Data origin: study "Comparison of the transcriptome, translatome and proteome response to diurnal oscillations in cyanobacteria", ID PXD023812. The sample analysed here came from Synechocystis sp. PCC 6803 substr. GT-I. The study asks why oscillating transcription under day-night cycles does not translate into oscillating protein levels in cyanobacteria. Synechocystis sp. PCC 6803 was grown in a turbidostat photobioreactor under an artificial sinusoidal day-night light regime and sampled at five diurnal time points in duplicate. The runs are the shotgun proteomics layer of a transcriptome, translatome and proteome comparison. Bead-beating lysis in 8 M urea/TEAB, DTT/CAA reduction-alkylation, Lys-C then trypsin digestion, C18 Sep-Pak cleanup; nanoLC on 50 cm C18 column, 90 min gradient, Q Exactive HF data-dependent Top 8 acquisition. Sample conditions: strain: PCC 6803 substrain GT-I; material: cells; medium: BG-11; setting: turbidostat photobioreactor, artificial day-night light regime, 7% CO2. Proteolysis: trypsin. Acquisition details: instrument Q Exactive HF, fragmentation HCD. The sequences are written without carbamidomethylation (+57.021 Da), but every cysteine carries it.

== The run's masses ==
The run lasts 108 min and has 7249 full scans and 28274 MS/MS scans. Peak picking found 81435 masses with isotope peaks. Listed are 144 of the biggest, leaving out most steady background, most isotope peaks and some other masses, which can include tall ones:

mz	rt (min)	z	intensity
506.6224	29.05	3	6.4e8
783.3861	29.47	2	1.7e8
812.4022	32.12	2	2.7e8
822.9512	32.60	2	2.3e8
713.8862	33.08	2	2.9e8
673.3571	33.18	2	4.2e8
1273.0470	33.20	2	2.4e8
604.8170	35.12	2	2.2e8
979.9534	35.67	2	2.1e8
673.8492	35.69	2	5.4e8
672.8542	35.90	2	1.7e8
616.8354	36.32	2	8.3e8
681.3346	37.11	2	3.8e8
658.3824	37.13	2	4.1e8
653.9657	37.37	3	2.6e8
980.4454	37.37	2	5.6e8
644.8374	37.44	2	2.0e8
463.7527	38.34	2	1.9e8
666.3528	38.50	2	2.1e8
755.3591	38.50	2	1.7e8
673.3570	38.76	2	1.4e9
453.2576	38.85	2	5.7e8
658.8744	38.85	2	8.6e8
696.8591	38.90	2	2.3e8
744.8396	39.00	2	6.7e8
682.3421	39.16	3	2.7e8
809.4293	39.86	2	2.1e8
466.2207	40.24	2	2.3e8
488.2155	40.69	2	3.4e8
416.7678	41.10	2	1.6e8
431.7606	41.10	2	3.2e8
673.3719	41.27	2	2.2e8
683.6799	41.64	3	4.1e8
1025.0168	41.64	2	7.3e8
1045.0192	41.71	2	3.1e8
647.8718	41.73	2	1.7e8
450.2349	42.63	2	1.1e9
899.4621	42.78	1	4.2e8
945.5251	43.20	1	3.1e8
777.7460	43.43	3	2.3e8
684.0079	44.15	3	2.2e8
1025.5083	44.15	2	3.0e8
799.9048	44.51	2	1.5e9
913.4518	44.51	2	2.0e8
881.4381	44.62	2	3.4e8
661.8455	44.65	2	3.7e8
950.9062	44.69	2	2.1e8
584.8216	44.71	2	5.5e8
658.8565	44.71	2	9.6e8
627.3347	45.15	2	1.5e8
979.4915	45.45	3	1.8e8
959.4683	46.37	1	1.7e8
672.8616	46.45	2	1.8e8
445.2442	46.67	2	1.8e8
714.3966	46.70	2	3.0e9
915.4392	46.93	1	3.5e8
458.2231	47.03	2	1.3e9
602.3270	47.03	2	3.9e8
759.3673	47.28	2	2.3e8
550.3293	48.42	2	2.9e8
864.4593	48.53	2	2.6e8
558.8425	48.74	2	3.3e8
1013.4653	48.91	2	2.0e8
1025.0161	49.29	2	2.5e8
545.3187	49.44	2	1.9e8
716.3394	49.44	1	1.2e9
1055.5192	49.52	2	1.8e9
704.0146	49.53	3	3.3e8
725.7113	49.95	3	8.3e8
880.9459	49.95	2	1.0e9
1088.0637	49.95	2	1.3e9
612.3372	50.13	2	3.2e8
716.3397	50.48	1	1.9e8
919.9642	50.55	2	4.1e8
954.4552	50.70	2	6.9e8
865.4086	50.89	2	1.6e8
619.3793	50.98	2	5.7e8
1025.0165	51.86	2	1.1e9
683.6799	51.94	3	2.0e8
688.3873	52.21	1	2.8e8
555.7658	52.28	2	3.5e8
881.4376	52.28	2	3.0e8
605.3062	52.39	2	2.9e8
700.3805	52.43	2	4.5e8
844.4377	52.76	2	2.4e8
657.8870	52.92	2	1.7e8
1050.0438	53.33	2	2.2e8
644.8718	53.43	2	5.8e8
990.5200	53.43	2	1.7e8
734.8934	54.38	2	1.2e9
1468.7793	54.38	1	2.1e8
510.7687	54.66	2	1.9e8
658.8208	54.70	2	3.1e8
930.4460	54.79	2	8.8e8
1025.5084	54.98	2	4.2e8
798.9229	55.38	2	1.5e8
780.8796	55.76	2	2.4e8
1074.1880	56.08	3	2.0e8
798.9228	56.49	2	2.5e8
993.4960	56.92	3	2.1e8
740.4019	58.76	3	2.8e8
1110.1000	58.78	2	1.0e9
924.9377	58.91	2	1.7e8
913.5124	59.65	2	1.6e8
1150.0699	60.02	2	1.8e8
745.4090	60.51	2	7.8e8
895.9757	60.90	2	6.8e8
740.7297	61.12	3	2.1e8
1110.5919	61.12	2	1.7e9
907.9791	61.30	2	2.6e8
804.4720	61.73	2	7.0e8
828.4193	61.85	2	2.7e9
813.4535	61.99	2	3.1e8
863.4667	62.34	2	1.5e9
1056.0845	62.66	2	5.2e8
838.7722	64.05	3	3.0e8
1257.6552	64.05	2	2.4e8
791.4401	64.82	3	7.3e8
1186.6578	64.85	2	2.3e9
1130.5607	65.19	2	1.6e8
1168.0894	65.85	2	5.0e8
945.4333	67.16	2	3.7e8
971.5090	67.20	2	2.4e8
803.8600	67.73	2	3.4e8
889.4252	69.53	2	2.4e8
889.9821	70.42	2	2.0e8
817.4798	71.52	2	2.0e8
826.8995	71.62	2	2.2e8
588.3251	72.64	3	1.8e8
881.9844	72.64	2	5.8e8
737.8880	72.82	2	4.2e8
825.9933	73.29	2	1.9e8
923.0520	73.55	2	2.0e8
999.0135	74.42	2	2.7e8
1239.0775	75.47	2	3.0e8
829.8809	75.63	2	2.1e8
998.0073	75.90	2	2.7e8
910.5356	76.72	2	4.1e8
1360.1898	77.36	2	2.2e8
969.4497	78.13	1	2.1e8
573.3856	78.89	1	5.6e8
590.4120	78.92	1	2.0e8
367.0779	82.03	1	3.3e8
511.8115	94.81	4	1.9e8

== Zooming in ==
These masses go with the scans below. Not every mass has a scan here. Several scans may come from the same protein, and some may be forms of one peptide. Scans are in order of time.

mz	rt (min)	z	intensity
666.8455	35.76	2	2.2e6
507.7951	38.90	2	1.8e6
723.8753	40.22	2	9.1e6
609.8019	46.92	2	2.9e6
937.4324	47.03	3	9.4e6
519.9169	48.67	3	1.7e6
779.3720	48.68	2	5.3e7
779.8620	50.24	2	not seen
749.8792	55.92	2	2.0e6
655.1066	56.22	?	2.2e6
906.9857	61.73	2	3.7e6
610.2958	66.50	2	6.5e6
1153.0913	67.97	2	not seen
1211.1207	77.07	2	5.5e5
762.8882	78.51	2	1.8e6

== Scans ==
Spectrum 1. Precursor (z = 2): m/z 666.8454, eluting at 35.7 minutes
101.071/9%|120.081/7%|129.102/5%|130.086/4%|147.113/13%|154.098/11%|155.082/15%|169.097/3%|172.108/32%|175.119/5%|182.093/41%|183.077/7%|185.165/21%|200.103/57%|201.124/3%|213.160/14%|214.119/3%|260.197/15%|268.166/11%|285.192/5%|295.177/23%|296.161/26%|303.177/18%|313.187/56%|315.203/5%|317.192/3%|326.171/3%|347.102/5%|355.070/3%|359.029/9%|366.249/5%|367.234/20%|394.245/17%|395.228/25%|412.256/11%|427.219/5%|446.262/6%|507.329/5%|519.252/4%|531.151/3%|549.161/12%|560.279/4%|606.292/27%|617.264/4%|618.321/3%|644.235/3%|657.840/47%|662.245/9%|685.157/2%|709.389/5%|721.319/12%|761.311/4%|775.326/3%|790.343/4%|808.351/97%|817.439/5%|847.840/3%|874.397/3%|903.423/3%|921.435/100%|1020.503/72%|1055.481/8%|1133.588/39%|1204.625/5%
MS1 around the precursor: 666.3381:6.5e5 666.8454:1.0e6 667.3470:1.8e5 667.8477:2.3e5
Proposed peptide: QAIVISDCGEIK - confident, 99%
Interpreted peaks:
  101.071 a1
  129.102 y1-H2O
  130.086 y1-NH3
  147.113 y1
  172.108 a2
  182.093 b2-H2O
  183.077 b2-NH3
  185.165 int(IV-CO)
  200.103 b2
  201.124 int(IS)
  213.160 int(IV)
  260.197 y2
  285.192 a3
  295.177 b3-H2O
  296.161 b3-NH3
  313.187 b3
  347.102 int(CGE)
  394.245 b4-H2O
  395.228 b4-NH3
  412.256 b4
  446.262 y4
  507.329 b5-H2O
  606.292 y5
  657.840 precursor-H2O^2+
  709.389 b7-H2O
  721.319 y6
  790.343 y7-H2O
  808.351 y7
  903.423 y8-H2O
  921.435 y8
  1020.503 y9
  1055.481 b10-H2O
  1133.588 y10
  1204.625 y11

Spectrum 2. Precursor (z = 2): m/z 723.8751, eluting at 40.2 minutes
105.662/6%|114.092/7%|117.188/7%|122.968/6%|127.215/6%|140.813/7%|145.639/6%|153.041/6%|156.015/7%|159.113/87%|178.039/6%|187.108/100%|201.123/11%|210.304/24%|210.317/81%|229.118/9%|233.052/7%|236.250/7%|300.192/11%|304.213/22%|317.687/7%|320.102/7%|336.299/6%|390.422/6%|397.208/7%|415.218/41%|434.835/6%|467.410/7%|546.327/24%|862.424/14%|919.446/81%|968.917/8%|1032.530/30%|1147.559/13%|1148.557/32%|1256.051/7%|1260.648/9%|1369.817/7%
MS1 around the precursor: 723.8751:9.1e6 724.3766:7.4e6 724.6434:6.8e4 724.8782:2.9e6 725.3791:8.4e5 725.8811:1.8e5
Proposed peptide: SVLDIGSNDGTQLK - fairly confident, 90%
Interpreted peaks:
  159.113 a2
  187.108 b2
  201.123 int(LD-CO)
  229.118 int(LD)
  300.192 b3
  397.208 b4-H2O
  415.218 b4
  546.327 y5
  862.424 y8
  919.446 y9
  1032.530 y10
  1147.559 y11
  1260.648 y12

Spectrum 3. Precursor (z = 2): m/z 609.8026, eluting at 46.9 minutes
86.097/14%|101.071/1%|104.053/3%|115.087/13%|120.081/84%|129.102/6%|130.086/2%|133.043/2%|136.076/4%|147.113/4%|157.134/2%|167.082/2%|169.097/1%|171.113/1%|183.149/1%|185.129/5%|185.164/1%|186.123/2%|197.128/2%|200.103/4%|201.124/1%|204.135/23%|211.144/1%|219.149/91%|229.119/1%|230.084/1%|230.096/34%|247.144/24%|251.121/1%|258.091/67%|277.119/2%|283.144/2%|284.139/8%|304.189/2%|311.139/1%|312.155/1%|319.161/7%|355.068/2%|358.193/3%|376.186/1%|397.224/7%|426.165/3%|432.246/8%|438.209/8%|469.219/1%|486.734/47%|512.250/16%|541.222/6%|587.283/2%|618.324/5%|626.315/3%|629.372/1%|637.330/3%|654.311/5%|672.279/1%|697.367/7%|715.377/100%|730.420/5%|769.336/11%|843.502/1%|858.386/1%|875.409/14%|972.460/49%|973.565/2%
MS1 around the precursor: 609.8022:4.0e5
Proposed peptide: FVPCPWLDGK - confident, 99%
Interpreted peaks:
  86.097 L/I immonium
  120.081 F immonium
  129.102 y1-H2O
  130.086 y1-NH3
  133.043 C(cam) immonium
  147.113 y1
  186.123 y2-H2O
  197.128 int(VP)
  201.124 int(LD-CO)
  204.135 y2
  219.149 a2
  229.119 int(LD)
  230.096 int(PC-CO)
  247.144 b2
  258.091 int(PC)
  284.139 int(PW)
  319.161 y3
  358.193 y6^2+
  397.224 int(PWL)
  432.246 y4
  438.209 y7^2+
  486.734 y8^2+
  512.250 int(PWLD)
  541.222 int(PCPW)
  618.324 y5
  654.311 int(PCPWL)
  697.367 y6-H2O
  715.377 y6
  769.336 int(PCPWLD)
  858.386 y7-NH3
  875.409 y7
  972.460 y8

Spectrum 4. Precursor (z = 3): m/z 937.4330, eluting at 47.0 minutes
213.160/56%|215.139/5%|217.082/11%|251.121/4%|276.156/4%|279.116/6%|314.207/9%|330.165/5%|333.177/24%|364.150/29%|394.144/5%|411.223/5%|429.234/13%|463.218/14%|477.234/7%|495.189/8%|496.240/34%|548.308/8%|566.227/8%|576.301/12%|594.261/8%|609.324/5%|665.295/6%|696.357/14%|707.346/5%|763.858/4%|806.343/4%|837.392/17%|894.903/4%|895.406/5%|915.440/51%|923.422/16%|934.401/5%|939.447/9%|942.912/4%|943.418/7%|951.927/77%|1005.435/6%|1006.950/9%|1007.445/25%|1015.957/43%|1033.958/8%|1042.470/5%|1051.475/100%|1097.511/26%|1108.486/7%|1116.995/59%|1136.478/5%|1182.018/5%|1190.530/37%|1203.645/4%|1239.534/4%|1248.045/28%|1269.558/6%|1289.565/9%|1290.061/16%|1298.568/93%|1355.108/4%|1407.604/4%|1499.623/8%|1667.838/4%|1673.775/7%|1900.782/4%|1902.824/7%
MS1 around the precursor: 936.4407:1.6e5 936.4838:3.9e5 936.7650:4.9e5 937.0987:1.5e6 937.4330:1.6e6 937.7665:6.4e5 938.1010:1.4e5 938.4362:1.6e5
Proposed peptide: VITDFMAQGGDFTRGN(+0.98)GTGGESIYGEK at M+2 - fairly confident, 90%
Interpreted peaks:
  213.160 b2
  215.139 int(IT)
  217.082 int(TD)
  251.121 int(FM-CO)
  276.156 y2
  279.116 int(FM)
  314.207 b3
  330.165 int(ITD)
  333.177 y3
  364.150 int(TDF)
  394.144 int(DFM)
  411.223 b4-H2O
  429.234 b4
  463.218 int(IYGE)
  477.234 int(ITDF)
  495.189 int(TDFM)
  496.240 y4
  548.308 a5
  576.301 b5
  609.324 y5
  696.357 y6
  707.346 b6
  763.858 y15^2+
  837.392 y16^2+
  894.903 y17^2+
  895.406 y17^2+ M+1
  923.422 y18^2+
  939.447 y9
  943.418 y19-NH3^2+
  951.927 y19^2+
  1006.950 y20-H2O^2+
  1007.445 y20-NH3^2+
  1015.957 y20^2+
  1042.470 y21-H2O^2+
  1051.475 y21^2+
  1097.511 y11
  1108.486 y22-NH3^2+
  1116.995 y22^2+
  1182.018 y23-NH3^2+
  1190.530 y23^2+
  1239.534 y24-NH3^2+
  1248.045 y24^2+
  1269.558 y13
  1289.565 y25-H2O^2+
  1290.061 y25-NH3^2+
  1298.568 y25^2+
  1355.108 y26^2+
  1673.775 y16

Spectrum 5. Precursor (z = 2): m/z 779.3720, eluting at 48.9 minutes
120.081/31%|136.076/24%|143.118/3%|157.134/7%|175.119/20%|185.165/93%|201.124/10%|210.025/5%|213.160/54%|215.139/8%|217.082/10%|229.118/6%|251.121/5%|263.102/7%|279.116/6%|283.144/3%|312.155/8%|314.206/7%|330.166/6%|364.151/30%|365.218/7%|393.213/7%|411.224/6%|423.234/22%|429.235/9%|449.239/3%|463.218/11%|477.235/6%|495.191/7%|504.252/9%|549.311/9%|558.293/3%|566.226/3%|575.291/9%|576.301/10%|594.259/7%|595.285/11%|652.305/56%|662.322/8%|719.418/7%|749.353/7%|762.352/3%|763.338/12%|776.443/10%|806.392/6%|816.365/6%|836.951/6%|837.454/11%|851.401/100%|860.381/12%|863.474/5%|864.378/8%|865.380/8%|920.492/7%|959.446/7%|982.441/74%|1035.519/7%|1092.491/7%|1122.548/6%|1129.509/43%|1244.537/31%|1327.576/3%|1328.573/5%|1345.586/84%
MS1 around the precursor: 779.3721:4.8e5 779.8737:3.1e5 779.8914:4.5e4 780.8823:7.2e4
Proposed peptide: VITDFMAQGGDFTR - confident, 99%
Interpreted peaks:
  120.081 F immonium
  175.119 y1
  185.165 a2
  213.160 b2
  215.139 int(IT)
  217.082 int(TD)
  251.121 int(FM-CO)
  263.102 int(DF)
  279.116 int(FM)
  312.155 int(ITD-H2O)
  314.206 b3
  330.166 int(ITD)
  364.151 int(TDF)
  411.224 b4-H2O
  423.234 y3
  429.235 b4
  477.235 int(ITDF)
  495.191 int(TDFM)
  558.293 b5-H2O
  576.301 b5
  595.285 y5
  652.305 y6
  762.352 y7-H2O
  763.338 y7-NH3
  851.401 y8
  982.441 y9
  1129.509 y10
  1244.537 y11
  1327.576 y12-H2O
  1345.586 y12

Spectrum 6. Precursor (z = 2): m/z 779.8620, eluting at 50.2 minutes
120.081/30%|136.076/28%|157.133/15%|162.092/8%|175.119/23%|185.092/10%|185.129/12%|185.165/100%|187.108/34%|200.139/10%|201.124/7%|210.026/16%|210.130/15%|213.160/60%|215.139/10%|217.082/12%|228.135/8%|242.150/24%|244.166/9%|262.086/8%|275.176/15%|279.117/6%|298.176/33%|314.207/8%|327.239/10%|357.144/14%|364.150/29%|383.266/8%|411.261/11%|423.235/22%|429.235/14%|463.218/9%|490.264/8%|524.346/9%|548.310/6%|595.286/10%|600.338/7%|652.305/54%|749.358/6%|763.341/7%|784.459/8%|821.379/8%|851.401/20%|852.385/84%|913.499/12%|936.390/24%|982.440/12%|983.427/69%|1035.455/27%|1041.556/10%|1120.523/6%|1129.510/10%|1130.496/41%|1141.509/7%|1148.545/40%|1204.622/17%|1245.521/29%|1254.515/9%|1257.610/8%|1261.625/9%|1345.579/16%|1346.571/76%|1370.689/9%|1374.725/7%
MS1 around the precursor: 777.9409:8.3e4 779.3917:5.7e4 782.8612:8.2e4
Relative to scan 5, the neutral mass is about 0.98 Da heavier. Recurring here: scan 5's b2, b3, b4, y1, y3, y5 and y6. Shifted by that mass: scan 5's y8 to 852.385, y9 to 983.427, y10 to 1130.496, y11 to 1245.521, y12 to 1346.571.
Proposed peptide: VITDFMAQ(+0.98)GGDFTR - fairly confident, 95%
Interpreted peaks:
  120.081 F immonium
  175.119 y1
  185.165 a2
  213.160 b2
  215.139 int(IT)
  217.082 int(TD)
  279.117 int(FM)
  314.207 b3
  364.150 int(TDF)
  423.235 y3
  429.235 b4
  595.286 y5
  652.305 y6
  763.341 y7-H2O
  852.385 y8
  983.427 y9
  1130.496 y10
  1245.521 y11
  1346.571 y12

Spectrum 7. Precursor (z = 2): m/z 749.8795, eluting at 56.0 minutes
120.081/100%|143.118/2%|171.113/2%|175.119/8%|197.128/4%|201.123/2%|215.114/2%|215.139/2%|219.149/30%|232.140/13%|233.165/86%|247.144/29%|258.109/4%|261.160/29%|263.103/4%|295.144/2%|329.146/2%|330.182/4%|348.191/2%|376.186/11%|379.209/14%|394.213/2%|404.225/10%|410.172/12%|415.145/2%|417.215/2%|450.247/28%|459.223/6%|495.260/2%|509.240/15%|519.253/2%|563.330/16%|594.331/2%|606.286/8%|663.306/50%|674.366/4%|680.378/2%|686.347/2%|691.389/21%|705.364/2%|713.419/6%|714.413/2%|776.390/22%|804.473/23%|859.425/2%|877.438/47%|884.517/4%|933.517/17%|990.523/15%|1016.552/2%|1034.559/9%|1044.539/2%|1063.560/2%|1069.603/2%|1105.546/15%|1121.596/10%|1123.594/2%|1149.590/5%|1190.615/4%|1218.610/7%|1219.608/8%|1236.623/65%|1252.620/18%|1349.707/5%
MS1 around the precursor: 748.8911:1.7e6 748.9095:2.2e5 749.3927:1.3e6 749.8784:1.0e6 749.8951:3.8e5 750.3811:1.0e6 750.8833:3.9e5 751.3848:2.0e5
Proposed peptide: VFFDITIGSDTAGR - confident, 99%
Interpreted peaks:
  120.081 F immonium
  143.118 int(IG-CO)
  171.113 int(IG)
  175.119 y1
  197.128 int(IT-H2O)
  215.114 y2-NH3
  215.139 int(IT)
  219.149 a2
  232.140 y2
  247.144 b2
  263.103 int(FD)
  295.144 int(FF)
  376.186 int(FDI)
  394.213 b3
  404.225 y4
  410.172 int(FFD)
  509.240 b4
  519.253 y5
  606.286 y6
  663.306 y7
  705.364 b6-H2O
  776.390 y8
  859.425 y9-H2O
  877.438 y9
  990.523 y10
  1105.546 y11
  1252.620 y12

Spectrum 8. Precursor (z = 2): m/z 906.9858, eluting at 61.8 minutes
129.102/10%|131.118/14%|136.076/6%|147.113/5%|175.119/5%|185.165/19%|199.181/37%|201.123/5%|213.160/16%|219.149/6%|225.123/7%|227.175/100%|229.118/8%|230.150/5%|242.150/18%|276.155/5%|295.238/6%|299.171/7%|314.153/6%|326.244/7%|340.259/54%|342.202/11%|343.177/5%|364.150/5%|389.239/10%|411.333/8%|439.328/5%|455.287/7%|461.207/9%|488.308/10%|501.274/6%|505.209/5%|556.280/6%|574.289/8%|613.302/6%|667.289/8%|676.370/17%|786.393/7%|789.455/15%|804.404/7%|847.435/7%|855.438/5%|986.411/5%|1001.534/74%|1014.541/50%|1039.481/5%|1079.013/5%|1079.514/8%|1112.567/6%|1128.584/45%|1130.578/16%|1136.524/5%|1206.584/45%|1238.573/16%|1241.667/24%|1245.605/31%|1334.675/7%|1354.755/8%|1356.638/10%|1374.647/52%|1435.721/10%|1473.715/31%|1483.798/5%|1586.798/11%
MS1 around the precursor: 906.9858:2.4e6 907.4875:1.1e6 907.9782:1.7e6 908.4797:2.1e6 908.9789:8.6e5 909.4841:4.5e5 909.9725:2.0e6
Proposed peptide: LLLVEDEPDLGMVLEK - confident, 99%
Interpreted peaks:
  129.102 y1-H2O
  147.113 y1
  185.165 int(LV-CO)
  199.181 a2
  201.123 int(VE-CO)
  213.160 int(LV)
  227.175 b2
  229.118 int(VE)
  276.155 y2
  326.244 int(LLV)
  340.259 b3
  342.202 int(LVE)
  389.239 y3
  411.333 a4
  439.328 b4
  455.287 int(LLVE)
  488.308 y4
  501.274 y9^2+
  613.302 int(PDLGMV)
  676.370 y6
  789.455 y7
  1001.534 y9
  1112.567 y10-H2O
  1130.578 y10
  1245.605 y11
  1356.638 y12-H2O
  1374.647 y12
  1473.715 y13
  1586.798 y14
Probably co-isolated: MTVELINPIAIEQGMR (2+), giving y1 175.119, b4 461.207, b5 574.289, y7 804.404, y9 1014.541, y10 1128.584, y11 1241.667, y12 1354.755, y13 1483.798

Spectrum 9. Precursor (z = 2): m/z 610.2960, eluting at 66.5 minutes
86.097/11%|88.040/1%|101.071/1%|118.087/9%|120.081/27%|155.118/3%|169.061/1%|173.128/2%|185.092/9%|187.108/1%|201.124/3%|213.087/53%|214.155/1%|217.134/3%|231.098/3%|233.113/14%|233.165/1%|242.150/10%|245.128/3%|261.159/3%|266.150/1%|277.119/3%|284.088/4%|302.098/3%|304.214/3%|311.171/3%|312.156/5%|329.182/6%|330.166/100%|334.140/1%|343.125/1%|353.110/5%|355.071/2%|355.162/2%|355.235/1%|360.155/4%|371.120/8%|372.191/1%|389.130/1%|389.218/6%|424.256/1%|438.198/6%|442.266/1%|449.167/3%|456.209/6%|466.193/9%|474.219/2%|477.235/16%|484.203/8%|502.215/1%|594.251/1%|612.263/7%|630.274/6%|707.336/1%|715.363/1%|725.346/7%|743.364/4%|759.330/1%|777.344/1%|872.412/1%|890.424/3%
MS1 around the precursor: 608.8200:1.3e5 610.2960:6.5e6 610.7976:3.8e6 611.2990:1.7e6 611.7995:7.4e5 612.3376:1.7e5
Proposed peptide: EGDSIQLFPDV - confident, 99%
Interpreted peaks:
  86.097 L/I immonium
  88.040 D immonium
  101.071 Q immonium
  118.087 y1
  120.081 F immonium
  169.061 b2-H2O
  173.128 int(SI-CO)
  185.092 int(PD-CO)
  201.124 int(SI)
  213.087 int(PD)
  214.155 int(IQ-CO)
  217.134 int(FP-CO)
  233.113 y2
  233.165 int(LF-CO)
  242.150 int(IQ)
  245.128 int(FP)
  261.159 int(LF)
  284.088 b3-H2O
  302.098 b3
  311.171 int(SIQ-H2O)
  312.156 y3-H2O
  329.182 int(SIQ)
  330.166 y3
  355.235 int(IQL)
  360.155 int(FPD)
  371.120 b4-H2O
  389.130 b4
  389.218 int(QLF)
  442.266 int(SIQL)
  474.219 a5
  477.235 y4
  484.203 b5-H2O
  502.215 b5
  612.263 b6-H2O
  630.274 b6
  715.363 a7
  725.346 b7-H2O
  743.364 b7
  872.412 b8-H2O
  890.424 b8

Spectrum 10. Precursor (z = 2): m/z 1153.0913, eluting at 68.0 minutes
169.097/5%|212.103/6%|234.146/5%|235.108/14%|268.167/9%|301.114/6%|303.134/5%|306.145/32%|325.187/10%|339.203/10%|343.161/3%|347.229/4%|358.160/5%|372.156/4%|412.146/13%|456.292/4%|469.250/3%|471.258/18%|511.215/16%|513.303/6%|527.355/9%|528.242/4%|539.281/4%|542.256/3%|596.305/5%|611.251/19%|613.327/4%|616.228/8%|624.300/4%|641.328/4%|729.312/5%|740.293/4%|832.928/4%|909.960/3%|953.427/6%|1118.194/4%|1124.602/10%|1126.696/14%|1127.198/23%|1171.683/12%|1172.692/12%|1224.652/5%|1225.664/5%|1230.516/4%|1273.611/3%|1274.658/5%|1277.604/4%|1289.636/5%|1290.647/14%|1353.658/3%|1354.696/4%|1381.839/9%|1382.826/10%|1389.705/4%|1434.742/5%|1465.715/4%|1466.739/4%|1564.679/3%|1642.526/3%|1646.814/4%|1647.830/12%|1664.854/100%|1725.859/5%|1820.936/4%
Proposed peptide: IANDAGVPTLNDFFNLEVVEK - fairly confident, 90%
Interpreted peaks:
  301.114 int(AND)
  325.187 int(AGVP)
  343.161 int(LND)
  542.256 b6
  613.327 a7
  624.300 b7-NH3
  641.328 b7
  832.928 y14^2+
  1124.602 y9
  1353.658 y11
  1466.739 y12
  1646.814 y14-H2O
  1647.830 y14-NH3
  1664.854 y14
  1820.936 y16

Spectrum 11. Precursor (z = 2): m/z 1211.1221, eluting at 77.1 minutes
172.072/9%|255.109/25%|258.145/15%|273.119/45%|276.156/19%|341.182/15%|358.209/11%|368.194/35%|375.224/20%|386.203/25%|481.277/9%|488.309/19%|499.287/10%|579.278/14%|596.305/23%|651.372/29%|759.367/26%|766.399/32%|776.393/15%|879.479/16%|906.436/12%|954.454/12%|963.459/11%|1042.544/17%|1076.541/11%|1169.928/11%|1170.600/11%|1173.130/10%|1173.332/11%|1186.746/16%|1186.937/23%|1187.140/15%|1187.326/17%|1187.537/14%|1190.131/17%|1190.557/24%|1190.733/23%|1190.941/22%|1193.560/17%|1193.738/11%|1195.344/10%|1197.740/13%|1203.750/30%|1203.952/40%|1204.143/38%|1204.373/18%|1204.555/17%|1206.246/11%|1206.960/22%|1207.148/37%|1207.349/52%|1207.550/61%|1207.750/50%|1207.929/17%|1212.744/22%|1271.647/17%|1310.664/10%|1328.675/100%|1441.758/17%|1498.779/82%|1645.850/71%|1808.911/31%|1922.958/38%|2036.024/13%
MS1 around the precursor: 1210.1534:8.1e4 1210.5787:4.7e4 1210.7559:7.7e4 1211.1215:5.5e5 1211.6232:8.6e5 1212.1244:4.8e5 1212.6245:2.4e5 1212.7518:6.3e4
Proposed peptide: GNTLLNYFGIGTQYLDYLVEK - confident, 99%
Interpreted peaks:
  172.072 b2
  255.109 b3-H2O
  258.145 y2-H2O
  273.119 b3
  276.156 y2
  358.209 a4
  368.194 b4-H2O
  375.224 y3
  386.203 b4
  481.277 b5-H2O
  488.309 y4
  499.287 b5
  596.305 b6-NH3
  651.372 y5
  759.367 b7-NH3
  766.399 y6
  776.393 b7
  879.479 y7
  906.436 b8-NH3
  963.459 b9-NH3
  1042.544 y8
  1076.541 b10-NH3
  1170.600 y9
  1271.647 y10
  1310.664 y11-H2O
  1328.675 y11
  1441.758 y12
  1498.779 y13
  1645.850 y14
  1808.911 y15
  1922.958 y16
  2036.024 y17

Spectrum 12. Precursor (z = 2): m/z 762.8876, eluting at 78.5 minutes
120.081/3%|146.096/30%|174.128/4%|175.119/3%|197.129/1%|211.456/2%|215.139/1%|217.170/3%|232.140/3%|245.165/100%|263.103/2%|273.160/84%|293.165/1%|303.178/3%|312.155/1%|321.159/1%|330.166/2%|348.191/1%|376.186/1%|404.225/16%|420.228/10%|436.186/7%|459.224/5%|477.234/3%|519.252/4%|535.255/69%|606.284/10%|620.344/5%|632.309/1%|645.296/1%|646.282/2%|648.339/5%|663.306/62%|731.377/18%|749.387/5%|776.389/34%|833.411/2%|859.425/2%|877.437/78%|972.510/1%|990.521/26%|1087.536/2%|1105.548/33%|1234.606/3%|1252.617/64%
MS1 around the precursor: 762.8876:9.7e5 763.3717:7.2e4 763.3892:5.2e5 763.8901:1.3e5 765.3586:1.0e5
Relative to scan 7, this peptide measures about 26.02 Da heavier. Shared peaks include that scan's y5, y6, y7, y8, y9, y10, y11 and y12. Shifted by that mass: scan 7's b2 to 273.160, b3 to 420.228, b4 to 535.255.
Proposed peptide: (+26.02)-VFFDITIGSDTAGR - fairly confident, 85%
Interpreted peaks:
  120.081 F immonium
  175.119 y1
  197.129 int(IT-H2O)
  215.139 int(IT)
  232.140 y2
  245.165 a2
  263.103 int(FD)
  273.160 b2
  303.178 y3
  312.155 int(DIT-H2O)
  330.166 int(DIT)
  376.186 int(FDI)
  404.225 y4
  420.228 b3
  477.234 int(FDIT)
  519.252 y5
  535.255 b4
  606.284 y6
  620.344 a5
  645.296 y7-H2O
  646.282 y7-NH3
  648.339 b5
  663.306 y7
  731.377 b6-H2O
  749.387 b6
  776.389 y8
  859.425 y9-H2O
  877.437 y9
  972.510 y10-H2O
  990.521 y10
  1087.536 y11-H2O
  1105.548 y11
  1234.606 y12-H2O
  1252.617 y12

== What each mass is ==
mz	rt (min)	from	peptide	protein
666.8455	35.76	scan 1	QAIVISDCGEIK	slr1251
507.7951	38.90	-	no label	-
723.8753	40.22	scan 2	SVLDIGSNDGTQLK	Slr1763 protein (P73040)
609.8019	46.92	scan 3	FVPCPWLDGK	slr1251
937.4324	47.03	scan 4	VITDFMAQGGDFTRGN(+0.98)GTGGESIYGEK at M+2	slr1251
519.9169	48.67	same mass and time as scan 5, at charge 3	VITDFMAQGGDFTR	slr1251
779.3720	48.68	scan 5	VITDFMAQGGDFTR	slr1251
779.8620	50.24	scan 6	VITDFMAQ(+0.98)GGDFTR	slr1251
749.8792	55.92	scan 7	VFFDITIGSDTAGR	slr1251
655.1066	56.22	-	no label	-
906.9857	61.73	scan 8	LLLVEDEPDLGMVLEK	Two-component response regulator (Q6YRW4)
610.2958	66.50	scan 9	EGDSIQLFPDV	rplW
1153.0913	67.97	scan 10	IANDAGVPTLNDFFNLEVVEK	Slr1763 protein (P73040)
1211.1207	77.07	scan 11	GNTLLNYFGIGTQYLDYLVEK	Slr1763 protein (P73040)
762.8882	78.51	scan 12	(+26.02)-VFFDITIGSDTAGR	slr1251

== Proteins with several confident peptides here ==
- Scans 1, 3, 4, 5, 6, 7 and 12: 5 peptides of Peptidyl-prolyl cis-trans isomerase slr1251 (slr1251, P73789). These scans cover residues 5-18, 62-88, 122-131 and 160-171 of its 171 residues.
- Scans 2, 10 and 11: 3 peptides of Slr1763 protein (slr1763, P73040). These scans cover residues 99-112, 133-153 and 317-337 of its 400 residues.